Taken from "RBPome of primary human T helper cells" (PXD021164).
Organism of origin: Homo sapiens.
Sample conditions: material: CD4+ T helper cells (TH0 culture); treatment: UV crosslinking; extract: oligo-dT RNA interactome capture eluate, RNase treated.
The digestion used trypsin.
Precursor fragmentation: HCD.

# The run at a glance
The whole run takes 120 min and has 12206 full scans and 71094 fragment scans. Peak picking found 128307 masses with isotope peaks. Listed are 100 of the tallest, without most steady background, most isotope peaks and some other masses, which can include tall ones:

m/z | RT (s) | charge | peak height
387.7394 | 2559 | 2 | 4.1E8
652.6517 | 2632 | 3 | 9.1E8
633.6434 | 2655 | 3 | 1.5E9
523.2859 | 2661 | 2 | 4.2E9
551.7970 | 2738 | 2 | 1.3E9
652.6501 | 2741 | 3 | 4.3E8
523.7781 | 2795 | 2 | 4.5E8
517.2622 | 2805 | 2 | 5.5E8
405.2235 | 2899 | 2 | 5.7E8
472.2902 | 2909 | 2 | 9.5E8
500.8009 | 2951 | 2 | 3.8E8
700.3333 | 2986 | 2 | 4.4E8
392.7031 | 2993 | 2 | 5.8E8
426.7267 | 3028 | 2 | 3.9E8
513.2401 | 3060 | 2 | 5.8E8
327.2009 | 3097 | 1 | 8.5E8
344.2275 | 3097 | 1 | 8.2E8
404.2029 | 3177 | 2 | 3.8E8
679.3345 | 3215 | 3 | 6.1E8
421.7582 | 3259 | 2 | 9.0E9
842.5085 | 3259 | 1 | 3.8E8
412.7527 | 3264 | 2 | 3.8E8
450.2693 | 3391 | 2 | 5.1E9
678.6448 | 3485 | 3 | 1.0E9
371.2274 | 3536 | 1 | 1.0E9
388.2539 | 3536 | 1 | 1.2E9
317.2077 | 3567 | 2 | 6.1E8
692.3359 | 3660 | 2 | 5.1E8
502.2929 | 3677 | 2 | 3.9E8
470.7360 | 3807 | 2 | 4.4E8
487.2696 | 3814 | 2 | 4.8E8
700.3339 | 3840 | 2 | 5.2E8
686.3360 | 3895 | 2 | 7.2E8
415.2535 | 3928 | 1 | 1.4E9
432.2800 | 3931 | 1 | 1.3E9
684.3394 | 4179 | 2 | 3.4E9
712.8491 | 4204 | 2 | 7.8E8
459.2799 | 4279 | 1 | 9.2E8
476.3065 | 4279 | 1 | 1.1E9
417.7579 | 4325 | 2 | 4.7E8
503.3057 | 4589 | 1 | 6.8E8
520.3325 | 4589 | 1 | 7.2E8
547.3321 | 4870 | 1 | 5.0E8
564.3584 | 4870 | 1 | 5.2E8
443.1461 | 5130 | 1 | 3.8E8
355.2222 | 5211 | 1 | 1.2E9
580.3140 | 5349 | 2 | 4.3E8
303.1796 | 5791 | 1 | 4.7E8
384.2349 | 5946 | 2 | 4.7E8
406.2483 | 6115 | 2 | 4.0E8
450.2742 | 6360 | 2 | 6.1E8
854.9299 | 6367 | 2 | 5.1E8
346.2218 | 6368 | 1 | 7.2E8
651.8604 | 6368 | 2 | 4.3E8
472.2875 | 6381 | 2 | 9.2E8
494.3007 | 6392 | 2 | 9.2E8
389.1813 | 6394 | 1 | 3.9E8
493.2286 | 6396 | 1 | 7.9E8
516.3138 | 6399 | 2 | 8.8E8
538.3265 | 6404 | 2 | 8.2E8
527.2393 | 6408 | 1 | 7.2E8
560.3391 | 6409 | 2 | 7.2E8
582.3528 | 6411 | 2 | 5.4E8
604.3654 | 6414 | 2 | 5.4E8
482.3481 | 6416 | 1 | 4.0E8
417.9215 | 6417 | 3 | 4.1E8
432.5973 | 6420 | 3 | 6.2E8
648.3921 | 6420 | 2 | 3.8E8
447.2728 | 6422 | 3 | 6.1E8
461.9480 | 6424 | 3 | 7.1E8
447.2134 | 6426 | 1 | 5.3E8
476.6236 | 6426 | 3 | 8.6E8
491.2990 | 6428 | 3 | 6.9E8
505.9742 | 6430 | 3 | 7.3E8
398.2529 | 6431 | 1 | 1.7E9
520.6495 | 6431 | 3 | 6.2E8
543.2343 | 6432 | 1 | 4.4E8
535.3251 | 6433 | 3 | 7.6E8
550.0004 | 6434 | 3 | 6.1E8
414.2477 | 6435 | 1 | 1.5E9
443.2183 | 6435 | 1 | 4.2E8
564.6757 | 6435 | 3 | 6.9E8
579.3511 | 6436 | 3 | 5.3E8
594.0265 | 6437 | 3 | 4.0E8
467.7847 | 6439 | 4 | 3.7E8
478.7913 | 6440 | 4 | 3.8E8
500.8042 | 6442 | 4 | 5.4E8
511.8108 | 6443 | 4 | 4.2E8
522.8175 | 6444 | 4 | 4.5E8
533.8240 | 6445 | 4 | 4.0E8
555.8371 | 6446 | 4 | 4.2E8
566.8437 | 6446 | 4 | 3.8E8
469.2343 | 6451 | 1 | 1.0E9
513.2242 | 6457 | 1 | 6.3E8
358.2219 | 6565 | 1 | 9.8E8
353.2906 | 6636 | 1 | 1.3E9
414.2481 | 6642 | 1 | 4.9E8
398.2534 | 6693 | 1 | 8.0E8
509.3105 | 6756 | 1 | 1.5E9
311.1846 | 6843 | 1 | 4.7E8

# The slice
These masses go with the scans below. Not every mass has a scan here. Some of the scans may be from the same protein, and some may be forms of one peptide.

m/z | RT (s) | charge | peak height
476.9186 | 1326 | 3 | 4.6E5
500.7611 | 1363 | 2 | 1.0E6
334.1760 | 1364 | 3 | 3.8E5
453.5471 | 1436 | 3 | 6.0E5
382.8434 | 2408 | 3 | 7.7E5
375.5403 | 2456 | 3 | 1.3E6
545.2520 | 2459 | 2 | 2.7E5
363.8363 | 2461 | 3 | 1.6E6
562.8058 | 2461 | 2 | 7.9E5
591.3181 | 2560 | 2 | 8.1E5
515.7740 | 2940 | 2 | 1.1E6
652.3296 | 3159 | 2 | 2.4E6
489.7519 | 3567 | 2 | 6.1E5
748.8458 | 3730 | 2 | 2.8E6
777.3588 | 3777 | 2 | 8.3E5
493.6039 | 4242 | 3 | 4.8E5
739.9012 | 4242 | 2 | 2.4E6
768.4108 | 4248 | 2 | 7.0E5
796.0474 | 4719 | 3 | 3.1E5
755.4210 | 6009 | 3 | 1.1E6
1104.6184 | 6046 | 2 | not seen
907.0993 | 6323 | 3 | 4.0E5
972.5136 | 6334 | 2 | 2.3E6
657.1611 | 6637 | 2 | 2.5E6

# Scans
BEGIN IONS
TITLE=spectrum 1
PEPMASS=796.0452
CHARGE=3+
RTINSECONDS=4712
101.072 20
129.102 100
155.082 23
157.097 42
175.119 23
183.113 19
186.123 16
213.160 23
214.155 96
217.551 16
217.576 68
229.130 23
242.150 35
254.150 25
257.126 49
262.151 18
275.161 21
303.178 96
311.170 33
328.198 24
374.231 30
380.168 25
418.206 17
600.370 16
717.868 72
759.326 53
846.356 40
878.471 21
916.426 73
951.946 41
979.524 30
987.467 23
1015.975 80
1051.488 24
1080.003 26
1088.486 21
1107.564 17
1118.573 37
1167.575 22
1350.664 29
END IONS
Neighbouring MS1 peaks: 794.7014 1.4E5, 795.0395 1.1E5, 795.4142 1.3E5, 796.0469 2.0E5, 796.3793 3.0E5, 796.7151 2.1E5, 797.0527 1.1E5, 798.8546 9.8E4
Peak assignments:
a2: 129.102
y2: 303.178
y18^2: 1015.975
y15^2: 916.426
y6: 759.326
internal GAGA: 257.126
b2: 157.097
y16^2: 951.946
y7: 846.356
y20^2: 1080.003
y6^2: 380.168
y19^2: 1051.488
y17^2: 987.467
y1: 175.119
y9: 1088.486
Q immonium: 101.072
y3: 418.206
Proposed peptide: VGAGAGAAPFREVDEISPEDDQR - high, 99%

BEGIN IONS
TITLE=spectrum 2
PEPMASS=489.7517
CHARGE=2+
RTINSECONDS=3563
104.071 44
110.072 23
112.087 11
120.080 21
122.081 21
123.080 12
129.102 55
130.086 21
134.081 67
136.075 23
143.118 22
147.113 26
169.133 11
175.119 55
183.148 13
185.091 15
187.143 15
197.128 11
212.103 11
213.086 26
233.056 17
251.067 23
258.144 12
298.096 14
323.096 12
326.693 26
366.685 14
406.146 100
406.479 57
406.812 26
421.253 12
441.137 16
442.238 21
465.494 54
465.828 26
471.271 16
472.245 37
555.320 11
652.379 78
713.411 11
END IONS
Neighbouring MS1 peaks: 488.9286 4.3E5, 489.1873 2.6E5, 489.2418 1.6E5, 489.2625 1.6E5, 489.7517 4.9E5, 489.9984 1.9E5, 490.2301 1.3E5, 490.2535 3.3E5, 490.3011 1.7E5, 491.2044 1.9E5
Peak assignments:
y6: 652.379
y1: 175.119
b2: 213.086
y6^2: 326.693
y4: 442.238
a2: 185.091
y5: 555.320
R-NH3 immonium: 112.087
Proposed peptide: DPNPIID(-18.01)GR - fairly high, 85% or other - very low, 15%

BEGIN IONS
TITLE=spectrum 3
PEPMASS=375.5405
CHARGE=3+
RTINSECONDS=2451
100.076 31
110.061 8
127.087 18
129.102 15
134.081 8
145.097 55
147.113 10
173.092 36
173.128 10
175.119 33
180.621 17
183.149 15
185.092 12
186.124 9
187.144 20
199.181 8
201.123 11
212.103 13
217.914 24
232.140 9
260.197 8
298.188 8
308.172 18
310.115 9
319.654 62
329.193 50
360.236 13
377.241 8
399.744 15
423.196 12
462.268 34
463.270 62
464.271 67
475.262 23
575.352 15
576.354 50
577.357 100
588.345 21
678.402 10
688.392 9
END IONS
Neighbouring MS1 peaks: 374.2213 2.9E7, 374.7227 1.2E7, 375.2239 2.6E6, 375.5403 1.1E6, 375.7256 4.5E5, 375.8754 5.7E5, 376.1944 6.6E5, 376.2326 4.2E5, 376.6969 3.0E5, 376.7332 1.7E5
Peak assignments:
y4: 475.262
y5: 588.345
y3^2: 180.621
y1-H2O: 129.102
y7^2: 399.744
y3: 360.236
a2: 185.092
y1: 147.113
Proposed peptide: DPNPIIDGRK - fairly high, 90%

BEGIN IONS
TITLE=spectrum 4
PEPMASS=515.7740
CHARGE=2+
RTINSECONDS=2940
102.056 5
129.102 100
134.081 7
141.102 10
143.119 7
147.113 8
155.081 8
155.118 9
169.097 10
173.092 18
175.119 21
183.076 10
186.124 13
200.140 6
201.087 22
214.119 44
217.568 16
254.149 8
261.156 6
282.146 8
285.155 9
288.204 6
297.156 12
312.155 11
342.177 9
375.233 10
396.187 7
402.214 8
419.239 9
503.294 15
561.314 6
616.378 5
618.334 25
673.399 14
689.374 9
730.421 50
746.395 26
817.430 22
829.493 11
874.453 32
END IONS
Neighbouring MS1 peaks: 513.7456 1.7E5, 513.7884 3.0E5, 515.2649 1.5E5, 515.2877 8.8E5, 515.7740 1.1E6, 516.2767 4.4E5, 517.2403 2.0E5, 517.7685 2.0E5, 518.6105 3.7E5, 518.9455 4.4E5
Peak assignments:
a1: 129.102
b2: 214.119
y10: 874.453
y8: 746.395
y6: 618.334
y9: 817.430
y1: 175.119
a2: 186.124
internal GAAP: 297.156
internal AP: 169.097
internal AP-CO: 141.102
y7: 689.374
y3: 419.239
b4: 342.177
b3: 285.155
y3-NH3: 402.214
y5: 561.314
Proposed peptide: (+57.02)-VGAGAGAAPFR - fairly high, 85% or other - very low, 15%

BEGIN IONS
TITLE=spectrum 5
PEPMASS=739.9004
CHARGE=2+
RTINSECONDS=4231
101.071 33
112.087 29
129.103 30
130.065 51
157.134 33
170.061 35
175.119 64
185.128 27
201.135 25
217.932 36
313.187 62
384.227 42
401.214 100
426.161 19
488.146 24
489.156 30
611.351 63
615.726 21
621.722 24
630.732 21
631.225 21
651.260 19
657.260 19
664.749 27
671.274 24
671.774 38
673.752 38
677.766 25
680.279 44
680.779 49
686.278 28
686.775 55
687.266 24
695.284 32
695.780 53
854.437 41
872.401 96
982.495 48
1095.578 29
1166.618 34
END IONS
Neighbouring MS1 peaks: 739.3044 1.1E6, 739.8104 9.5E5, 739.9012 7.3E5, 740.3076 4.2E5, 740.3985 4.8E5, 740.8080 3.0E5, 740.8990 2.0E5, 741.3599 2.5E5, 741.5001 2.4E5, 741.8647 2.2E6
Peak assignments:
y3: 401.214
y1: 175.119
y5: 611.351
b3: 313.187
y8: 982.495
b4: 384.227
y7: 854.437
y10: 1166.618
a2: 157.134
Q immonium: 101.071
R-NH3 immonium: 112.087
y9: 1095.578
b2: 185.128
Proposed peptide: ALQALQNEPIPER - high, 99%

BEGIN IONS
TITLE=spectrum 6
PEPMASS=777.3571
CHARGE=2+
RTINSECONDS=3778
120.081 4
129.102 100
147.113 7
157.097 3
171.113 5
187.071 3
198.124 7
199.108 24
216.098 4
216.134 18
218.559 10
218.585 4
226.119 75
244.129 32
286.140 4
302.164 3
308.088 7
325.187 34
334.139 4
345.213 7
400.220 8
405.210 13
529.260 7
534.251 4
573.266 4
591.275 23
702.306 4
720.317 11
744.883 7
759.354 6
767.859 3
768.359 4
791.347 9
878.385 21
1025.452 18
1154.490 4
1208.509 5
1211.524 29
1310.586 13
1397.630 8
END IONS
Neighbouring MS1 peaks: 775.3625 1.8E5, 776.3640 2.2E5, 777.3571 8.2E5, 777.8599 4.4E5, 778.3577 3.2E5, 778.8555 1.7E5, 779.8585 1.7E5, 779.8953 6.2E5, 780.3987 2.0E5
Peak assignments:
a1: 129.102
b2-H2O: 226.119
b3-H2O: 325.187
b2: 244.129
y12: 1211.524
y6: 591.275
y9: 878.385
y10: 1025.452
a2: 216.134
y13: 1310.586
y4: 405.210
y7: 720.317
y8: 791.347
b4: 400.220
y14: 1397.630
b5: 529.260
y1: 147.113
internal GEF: 334.139
y11: 1154.490
p-H2O^2: 768.359
y5: 534.251
F immonium: 120.081
internal VGE: 286.140
y6-H2O: 573.266
y7-H2O: 702.306
internal GE: 187.071
b1: 157.097
Proposed peptide: (+57.02)-VSVGEFSAEGEGNSK - fairly high, 85% or other - very low, 15%

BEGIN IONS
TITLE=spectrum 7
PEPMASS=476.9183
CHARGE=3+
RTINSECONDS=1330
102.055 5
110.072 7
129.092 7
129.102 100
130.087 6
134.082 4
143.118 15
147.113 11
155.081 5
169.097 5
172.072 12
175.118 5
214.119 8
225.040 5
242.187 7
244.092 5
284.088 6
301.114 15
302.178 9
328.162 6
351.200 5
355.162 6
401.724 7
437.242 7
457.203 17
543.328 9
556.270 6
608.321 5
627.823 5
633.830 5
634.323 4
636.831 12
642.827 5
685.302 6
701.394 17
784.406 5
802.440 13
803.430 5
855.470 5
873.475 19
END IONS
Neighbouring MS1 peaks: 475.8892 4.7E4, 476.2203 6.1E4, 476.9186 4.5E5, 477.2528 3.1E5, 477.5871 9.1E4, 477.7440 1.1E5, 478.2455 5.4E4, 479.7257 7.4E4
Peak assignments:
a1: 129.102
y9: 873.475
b4: 457.203
y7: 701.394
internal GNE: 301.114
y8: 802.440
internal GN: 172.072
y13^2: 636.831
y1: 147.113
y5: 543.328
b2: 214.119
y8^2: 401.724
y9^2: 437.242
b3: 328.162
y1-NH3: 130.087
b5: 556.270
y13-H2O^2: 627.823
y12^2: 608.321
internal GP: 155.081
E immonium: 102.055
internal NE: 244.092
y7^2: 351.200
y9-H2O: 855.470
Proposed peptide: (+57.02)-VGNEVATGTGPNKK - fairly high, 90%

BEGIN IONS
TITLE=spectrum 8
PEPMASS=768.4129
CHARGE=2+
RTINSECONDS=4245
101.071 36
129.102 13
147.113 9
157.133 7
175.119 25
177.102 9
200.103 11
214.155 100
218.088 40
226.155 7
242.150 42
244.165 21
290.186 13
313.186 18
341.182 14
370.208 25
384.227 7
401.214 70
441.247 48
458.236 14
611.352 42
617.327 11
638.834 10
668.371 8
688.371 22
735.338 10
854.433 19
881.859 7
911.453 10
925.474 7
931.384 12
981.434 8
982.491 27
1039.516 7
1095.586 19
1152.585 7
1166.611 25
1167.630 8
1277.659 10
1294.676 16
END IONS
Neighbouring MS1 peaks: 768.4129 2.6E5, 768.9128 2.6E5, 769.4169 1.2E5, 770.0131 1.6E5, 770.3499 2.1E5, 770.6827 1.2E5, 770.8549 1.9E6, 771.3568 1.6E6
Compared with scan 5, this peptide measures about 57.03 Da heavier. Recurring here: that scan's y1, y3, y5, y7, y8, y9 and y10. Shifted by that mass: that scan's b2 to 242.150, b3 to 370.208, b4 to 441.247.
Peak assignments:
a2: 214.155
y3: 401.214
b4: 441.247
b2: 242.150
y5: 611.352
a1: 101.071
y8: 982.491
b3: 370.208
y1: 175.119
y10: 1166.611
y9: 1095.586
y7: 854.433
internal LQA: 313.186
y11: 1294.676
internal QA: 200.103
y11-H2O^2: 638.834
y11-NH3: 1277.659
b8: 925.474
Proposed peptide: (+57.02)-ALQALQNEPIPER - medium, 70% or other - very low, 30%

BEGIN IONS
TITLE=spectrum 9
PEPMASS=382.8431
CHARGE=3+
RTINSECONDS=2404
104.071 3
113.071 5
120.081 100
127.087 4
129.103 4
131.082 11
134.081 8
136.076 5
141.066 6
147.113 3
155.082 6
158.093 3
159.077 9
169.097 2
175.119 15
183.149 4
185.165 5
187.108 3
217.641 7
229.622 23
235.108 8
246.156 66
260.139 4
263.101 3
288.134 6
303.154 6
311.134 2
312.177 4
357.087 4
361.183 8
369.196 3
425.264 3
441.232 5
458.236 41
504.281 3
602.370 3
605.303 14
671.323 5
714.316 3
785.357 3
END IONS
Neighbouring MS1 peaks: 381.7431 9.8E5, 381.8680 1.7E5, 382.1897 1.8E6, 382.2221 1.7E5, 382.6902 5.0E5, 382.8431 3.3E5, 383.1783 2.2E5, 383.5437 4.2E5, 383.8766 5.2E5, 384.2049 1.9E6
Peak assignments:
F immonium: 120.081
y1: 175.119
y2: 312.177
y6: 785.357
y5: 714.316
a2: 187.108
y1-NH3: 158.093
Proposed peptide: VDFADTE(+57.02)HR - very low, 25% or VDFAD(+57.02)TEHR - very low, 20% or VDFADTEH(+57.02)R - very low, 15% or other - low, 40%
The doubt is over which residue is modified.

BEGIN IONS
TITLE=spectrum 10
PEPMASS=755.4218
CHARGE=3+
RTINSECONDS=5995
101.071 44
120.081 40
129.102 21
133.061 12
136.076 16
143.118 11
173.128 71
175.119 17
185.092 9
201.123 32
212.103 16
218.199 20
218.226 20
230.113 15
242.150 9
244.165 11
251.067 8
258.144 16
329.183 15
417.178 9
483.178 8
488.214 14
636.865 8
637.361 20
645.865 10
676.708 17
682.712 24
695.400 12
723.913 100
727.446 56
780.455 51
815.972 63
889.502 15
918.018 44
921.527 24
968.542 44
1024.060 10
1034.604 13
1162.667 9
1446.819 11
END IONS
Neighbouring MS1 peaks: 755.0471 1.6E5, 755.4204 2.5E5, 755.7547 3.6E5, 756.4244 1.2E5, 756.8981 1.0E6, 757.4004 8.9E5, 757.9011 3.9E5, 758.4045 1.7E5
Peak assignments:
y12^2: 723.913
a2: 173.128
y14^2: 815.972
y6: 727.446
y13^2: 780.455
y16^2: 918.018
y17^2: 968.542
Q immonium: 101.071
F immonium: 120.081
b2: 201.123
y7: 921.527
y1: 175.119
internal QT-H2O: 212.103
b3: 329.183
y15^2: 889.502
internal QT: 230.113
y8: 1034.604
y11^2: 695.400
y12: 1446.819
y18-NH3^2: 1024.060
y10^2: 645.865
internal LQ: 242.150
y9: 1162.667
y10-H2O^2: 636.865
Proposed peptide: SLQTGFAIGVQQLH(+57.02)PTLIQR - fairly high, 90%

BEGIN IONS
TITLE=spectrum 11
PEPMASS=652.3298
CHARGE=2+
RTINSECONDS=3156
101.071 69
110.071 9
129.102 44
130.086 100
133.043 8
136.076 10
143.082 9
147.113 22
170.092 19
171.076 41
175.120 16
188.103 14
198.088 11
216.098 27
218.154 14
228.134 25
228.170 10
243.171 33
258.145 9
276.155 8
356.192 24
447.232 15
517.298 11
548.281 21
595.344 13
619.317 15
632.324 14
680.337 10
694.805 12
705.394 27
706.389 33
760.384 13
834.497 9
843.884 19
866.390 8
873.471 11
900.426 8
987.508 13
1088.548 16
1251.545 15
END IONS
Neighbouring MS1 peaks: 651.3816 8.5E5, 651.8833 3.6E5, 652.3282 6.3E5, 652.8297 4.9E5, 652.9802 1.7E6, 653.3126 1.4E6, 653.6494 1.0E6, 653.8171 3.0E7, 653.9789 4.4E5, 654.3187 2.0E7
Peak assignments:
y1-NH3: 130.086
a1: 101.071
y1-H2O: 129.102
b2: 216.098
internal NL: 228.134
internal NLQ: 356.192
y1: 147.113
y9: 1088.548
a2: 188.103
y5: 632.324
y8: 987.508
y6: 760.384
y7: 873.471
b2-H2O: 198.088
y4: 517.298
y2-H2O: 258.145
y2: 276.155
Proposed peptide: (+57.02)-ASTNLQDQLEK - medium, 65% or other - very low, 35%

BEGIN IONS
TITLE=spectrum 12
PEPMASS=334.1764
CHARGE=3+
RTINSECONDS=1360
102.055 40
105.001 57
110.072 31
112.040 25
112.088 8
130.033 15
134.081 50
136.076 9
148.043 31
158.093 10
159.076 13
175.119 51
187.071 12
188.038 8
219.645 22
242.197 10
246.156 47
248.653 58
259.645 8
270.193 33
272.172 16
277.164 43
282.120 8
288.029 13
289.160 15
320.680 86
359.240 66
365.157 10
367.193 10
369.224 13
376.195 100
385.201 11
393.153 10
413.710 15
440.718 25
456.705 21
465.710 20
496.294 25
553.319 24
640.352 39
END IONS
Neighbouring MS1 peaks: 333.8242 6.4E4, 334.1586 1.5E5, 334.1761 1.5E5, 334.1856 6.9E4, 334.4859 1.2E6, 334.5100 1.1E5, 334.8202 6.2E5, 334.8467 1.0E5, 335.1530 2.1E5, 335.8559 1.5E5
Peak assignments:
y4: 376.195
y1: 175.119
E immonium: 102.055
b2: 270.193
b4: 496.294
y3: 289.160
b8^2: 413.710
b7^2: 385.201
a2: 242.197
y1-NH3: 158.093
R-NH3 immonium: 112.088
Proposed peptide: RLPEESGGR - high, 99%

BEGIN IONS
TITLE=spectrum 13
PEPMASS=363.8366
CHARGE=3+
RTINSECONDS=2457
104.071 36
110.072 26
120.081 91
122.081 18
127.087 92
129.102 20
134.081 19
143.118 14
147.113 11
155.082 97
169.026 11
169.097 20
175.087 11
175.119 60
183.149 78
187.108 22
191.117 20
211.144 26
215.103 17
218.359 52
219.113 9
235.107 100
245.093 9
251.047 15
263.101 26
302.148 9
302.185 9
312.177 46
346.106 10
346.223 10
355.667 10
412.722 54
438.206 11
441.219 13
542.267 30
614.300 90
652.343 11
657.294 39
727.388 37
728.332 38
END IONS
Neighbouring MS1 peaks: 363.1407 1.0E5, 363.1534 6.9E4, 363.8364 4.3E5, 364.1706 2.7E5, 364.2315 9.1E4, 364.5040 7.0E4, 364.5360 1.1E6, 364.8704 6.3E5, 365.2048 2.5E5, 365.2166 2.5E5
Peak assignments:
F immonium: 120.081
y1: 175.119
y2: 312.177
y5: 657.294
y6: 728.332
y4: 542.267
H immonium: 110.072
a2: 187.108
b2: 215.103
y3: 441.219
y7^2: 438.206
y6-H2O^2: 355.667
Proposed peptide: VDFADTEHR - high, 99%

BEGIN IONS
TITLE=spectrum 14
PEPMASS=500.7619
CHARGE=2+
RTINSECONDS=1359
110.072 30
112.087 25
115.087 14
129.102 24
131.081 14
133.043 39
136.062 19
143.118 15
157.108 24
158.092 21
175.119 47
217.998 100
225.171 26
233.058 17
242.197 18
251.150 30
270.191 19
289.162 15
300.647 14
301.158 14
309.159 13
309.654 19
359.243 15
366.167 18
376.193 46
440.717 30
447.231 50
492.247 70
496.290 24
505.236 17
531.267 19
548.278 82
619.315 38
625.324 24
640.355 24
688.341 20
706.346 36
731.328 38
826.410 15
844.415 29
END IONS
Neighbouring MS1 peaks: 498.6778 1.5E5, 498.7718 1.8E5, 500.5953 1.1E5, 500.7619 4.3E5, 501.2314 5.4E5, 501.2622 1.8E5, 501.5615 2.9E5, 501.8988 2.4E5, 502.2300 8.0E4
The same neutral mass as scan 12, in a different charge state and at about the same time. The peaks in common include that scan's b2, b4, y1, y3 and y4.
Peak assignments:
p-NH3^2: 492.247
y1: 175.119
y4: 376.193
y7: 731.328
y8: 844.415
R-NH3 immonium: 112.087
b4: 496.290
b5: 625.324
y1-H2O: 157.108
y1-NH3: 158.092
b2: 270.191
y7^2: 366.167
a2: 242.197
y5: 505.236
b8: 826.410
y3: 289.162
Proposed peptide: RLPEESGGR - high, 99%

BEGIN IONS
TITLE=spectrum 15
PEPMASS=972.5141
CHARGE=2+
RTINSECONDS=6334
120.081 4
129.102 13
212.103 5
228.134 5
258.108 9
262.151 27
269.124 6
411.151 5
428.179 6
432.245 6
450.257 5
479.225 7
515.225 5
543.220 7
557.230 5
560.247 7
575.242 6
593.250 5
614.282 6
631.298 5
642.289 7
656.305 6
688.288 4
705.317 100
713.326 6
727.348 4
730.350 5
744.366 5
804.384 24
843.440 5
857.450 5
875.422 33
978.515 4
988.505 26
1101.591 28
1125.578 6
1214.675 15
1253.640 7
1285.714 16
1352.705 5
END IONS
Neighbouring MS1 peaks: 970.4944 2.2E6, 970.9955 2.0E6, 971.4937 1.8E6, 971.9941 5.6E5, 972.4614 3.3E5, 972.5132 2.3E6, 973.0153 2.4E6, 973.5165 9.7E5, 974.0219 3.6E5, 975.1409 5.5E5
Peak assignments:
y7: 705.317
y9: 875.422
y11: 1101.591
y2: 262.151
y10: 988.505
y8: 804.384
y13: 1285.714
y12: 1214.675
b6-NH3: 479.225
b7-NH3: 642.289
internal GPN: 269.124
b8-NH3: 713.326
internal PN: 212.103
b8: 730.350
b3: 228.134
b9: 843.440
y7-NH3: 688.288
Proposed peptide: VAGPNGYAILLAVPGSSDSR - fairly high, 90%

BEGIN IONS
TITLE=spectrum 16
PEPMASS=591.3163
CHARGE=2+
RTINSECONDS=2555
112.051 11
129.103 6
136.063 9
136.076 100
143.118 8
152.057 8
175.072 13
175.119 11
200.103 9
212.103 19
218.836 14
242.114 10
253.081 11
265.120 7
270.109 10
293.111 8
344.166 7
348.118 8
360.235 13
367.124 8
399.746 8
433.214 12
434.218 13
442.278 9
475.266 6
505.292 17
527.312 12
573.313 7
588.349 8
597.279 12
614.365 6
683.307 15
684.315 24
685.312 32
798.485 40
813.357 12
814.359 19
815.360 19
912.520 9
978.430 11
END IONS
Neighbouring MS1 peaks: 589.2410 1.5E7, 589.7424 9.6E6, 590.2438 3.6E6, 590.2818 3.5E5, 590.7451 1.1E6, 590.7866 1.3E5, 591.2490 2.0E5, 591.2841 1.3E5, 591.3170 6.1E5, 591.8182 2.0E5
Relative to scan 3, the neutral mass is about 57.02 Da heavier. The peaks in common include that scan's y3, y4, y5 and y7^2.
Peak assignments:
y7: 798.485
y9^2: 505.292
y3: 360.235
b2: 270.109
a2: 242.114
y8: 912.520
b3-NH3: 367.124
y7^2: 399.746
y5: 588.349
y1-H2O: 129.103
y4: 475.266
Proposed peptide: D(+57.02)PNPIIDGRK - low, 60% or (+57.02)-DPNPIIDGRK - very low, 30%
The doubt is over which residue is modified.

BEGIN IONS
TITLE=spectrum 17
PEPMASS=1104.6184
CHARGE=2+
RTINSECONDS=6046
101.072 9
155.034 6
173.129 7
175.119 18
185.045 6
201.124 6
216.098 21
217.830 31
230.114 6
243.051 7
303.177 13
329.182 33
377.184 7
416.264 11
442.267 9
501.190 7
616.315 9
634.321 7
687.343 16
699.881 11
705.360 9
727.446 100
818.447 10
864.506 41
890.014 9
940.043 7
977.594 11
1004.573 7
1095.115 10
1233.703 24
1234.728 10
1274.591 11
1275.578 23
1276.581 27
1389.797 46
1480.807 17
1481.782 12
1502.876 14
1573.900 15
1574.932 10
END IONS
Peak assignments:
y6: 727.446
y12: 1389.797
y7: 864.506
b3: 329.182
y10: 1233.703
y1: 175.119
b14: 1480.807
b7-H2O: 687.343
y14: 1573.900
y13: 1502.876
y2: 303.177
y8: 977.594
y3: 416.264
b8: 818.447
p-H2O^2: 1095.115
b7: 705.360
Q immonium: 101.072
b6-H2O: 616.315
a2: 173.129
b6: 634.321
internal TGFA: 377.184
y17^2: 940.043
b2: 201.124
internal QT: 230.114
Proposed peptide: SLQTGFAIGVQQLHPTLIQR with an M+1 precursor - high, 99%

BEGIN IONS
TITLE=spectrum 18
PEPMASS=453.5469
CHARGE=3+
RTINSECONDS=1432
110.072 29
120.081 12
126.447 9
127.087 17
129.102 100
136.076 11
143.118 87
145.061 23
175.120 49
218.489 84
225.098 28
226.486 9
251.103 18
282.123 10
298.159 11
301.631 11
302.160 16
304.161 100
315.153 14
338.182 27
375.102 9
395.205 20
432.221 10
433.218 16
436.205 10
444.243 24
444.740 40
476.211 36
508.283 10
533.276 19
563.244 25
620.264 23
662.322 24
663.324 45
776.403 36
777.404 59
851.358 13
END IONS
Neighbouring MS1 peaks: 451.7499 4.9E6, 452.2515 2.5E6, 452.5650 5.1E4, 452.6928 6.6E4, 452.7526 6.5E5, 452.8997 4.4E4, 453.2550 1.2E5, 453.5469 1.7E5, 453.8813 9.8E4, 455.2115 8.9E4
Peak assignments:
y2: 304.161
y1: 175.120
y4: 476.211
H immonium: 110.072
y5: 563.244
y6: 620.264
b3: 395.205
b9-H2O^2: 433.218
y9: 851.358
b5^2: 298.159
y6-H2O^2: 301.631
b4: 508.283
y5^2: 282.123
Proposed peptide: ISH(+57.02)LSGSGSGDER - low, 50% or (+57.02)-ISHLSGSGSGDER - very low, 20% or other - very low, 30%
The doubt is over which residue is modified.

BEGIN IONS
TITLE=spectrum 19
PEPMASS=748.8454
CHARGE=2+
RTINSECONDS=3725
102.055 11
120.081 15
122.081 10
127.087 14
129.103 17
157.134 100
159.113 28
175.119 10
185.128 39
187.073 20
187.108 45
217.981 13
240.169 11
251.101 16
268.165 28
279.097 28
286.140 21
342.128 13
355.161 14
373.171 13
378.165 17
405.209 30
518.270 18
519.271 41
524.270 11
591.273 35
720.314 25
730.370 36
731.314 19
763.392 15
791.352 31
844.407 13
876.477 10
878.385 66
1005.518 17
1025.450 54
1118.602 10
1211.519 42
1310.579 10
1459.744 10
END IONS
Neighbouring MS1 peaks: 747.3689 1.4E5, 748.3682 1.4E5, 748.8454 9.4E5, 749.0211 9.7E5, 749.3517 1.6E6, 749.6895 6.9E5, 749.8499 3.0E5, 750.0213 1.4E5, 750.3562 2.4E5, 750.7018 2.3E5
Compared with scan 6, this peptide measures about 57.02 Da lighter. Shared peaks include that scan's y4, y6, y7, y8, y9, y10, y12 and y13. Moved by the same mass: that scan's b2 to 187.108.
Peak assignments:
y9: 878.385
y10: 1025.450
b2: 187.108
y12: 1211.519
y6: 591.273
y8: 791.352
y4: 405.209
b3-H2O: 268.165
a2: 159.113
y7: 720.314
internal VGE: 286.140
internal GE: 187.073
y1-H2O: 129.103
F immonium: 120.081
internal SVGE: 373.171
E immonium: 102.055
y13: 1310.579
Proposed peptide: VSVGEFSAEGEGNSK - high, 99%
Probable second peptide in the scan: AIEDEGGNPDEIEITSEGNKK, charge 3, m/z 749.02; its peaks: b2 185.128, y7 763.392, y8 876.477, y9 1005.518, y10 1118.602

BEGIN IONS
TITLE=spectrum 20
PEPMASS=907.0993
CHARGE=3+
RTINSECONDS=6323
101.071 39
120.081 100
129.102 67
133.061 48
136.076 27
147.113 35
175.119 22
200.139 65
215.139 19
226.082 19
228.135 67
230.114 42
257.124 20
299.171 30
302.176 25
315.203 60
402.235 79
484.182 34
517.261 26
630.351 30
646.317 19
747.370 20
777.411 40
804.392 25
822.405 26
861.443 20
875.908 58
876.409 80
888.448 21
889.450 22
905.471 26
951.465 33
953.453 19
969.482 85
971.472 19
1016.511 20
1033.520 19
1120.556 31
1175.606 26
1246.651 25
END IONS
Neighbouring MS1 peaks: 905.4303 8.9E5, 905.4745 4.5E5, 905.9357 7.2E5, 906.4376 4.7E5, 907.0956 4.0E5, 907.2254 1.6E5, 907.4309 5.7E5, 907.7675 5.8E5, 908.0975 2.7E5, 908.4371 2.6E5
Peak assignments:
F immonium: 120.081
b9: 969.482
y15^2 iso1: 876.409
y4: 402.235
y1-H2O: 129.102
y2-H2O: 200.139
y3: 315.203
y15^2: 875.908
y7: 777.411
Q immonium: 101.071
y1: 147.113
internal PPC(+57.02)E: 484.182
b9-H2O: 951.465
y10: 1120.556
y6: 630.351
b8: 822.405
y8: 905.471
y5: 517.261
b8-H2O: 804.392
y8-NH3 iso1: 889.450
y8-NH3: 888.448
y9-NH3: 1016.511
internal QQ: 257.124
y9: 1033.520
b2-H2O: 226.082
Proposed peptide: ENTGVLHAFPPC(+57.02)EFSQQFLDSPAK - fairly high, 90%

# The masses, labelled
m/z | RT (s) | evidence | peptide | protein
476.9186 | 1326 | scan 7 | (+57.02)-VGNEVATGTGPNKK | STAU2
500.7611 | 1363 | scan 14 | RLPEESGGR | RBM15
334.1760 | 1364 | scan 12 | RLPEESGGR | RBM15
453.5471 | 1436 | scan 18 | ISH(+57.02)LSGSGSGDER (uncertain) | RBM15, if the peptide is right
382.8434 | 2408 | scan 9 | VDFADTE(+57.02)HR (only a guess) | RBM15, if the peptide is right
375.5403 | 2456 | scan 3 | DPNPIIDGRK | RBM38 (or a close relative)
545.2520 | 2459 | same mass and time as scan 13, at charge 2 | VDFADTEHR | RBM15
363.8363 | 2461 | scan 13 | VDFADTEHR | RBM15
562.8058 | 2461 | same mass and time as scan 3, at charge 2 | DPNPIIDGRK | RBM38 (or a close relative)
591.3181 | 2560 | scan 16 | D(+57.02)PNPIIDGRK (site uncertain) | RBM38 (or a close relative)
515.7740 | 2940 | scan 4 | (+57.02)-VGAGAGAAPFR | RBM15
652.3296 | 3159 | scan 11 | (+57.02)-ASTNLQDQLEK (uncertain) | STAU2, if the peptide is right
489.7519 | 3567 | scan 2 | DPNPIID(-18.01)GR | RBM38 (or a close relative)
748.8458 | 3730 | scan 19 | VSVGEFSAEGEGNSK | STAU2
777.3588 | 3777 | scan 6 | (+57.02)-VSVGEFSAEGEGNSK | STAU2
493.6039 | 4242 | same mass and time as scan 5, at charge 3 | ALQALQNEPIPER | STAU2
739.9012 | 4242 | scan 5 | ALQALQNEPIPER | STAU2
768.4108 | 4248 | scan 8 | (+57.02)-ALQALQNEPIPER (uncertain) | STAU2, if the peptide is right
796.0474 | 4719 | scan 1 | VGAGAGAAPFREVDEISPEDDQR | RBM15
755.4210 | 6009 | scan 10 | SLQTGFAIGVQQLH(+57.02)PTLIQR | RBM38
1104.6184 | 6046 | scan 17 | SLQTGFAIGVQQLHPTLIQR with an M+1 precursor | RBM38
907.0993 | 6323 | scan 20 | ENTGVLHAFPPC(+57.02)EFSQQFLDSPAK | RBM15
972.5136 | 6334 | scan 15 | VAGPNGYAILLAVPGSSDSR | RBM15
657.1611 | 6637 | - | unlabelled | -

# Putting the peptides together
- Scans 1, 4, 12, 13, 14, 15 and 20: 6 peptides of RNA-binding protein 15 (RBM15, Q96T37). These scans cover residues 349-371, 524-532, 643-651, 851-870 and 915-938 of its 977 residues. Scans 9 and 18 may belong here too.
- Scans 2, 3, 10, 16 and 17: 3 peptides of RNA-binding protein 38 (RBM38, Q9H0Z9). These scans cover residues 94-103 and 117-136 of its 239 residues. 2 of the peptides could also come from a close relative.
- Scans 5, 6, 7 and 19: 3 peptides of Double-stranded RNA-binding protein Staufen homolog 2 (STAU2, Q9NUL3). These scans cover residues 175-187, 243-257 and 346-359 of its 570 residues. Scans 8 and 11 may belong here too.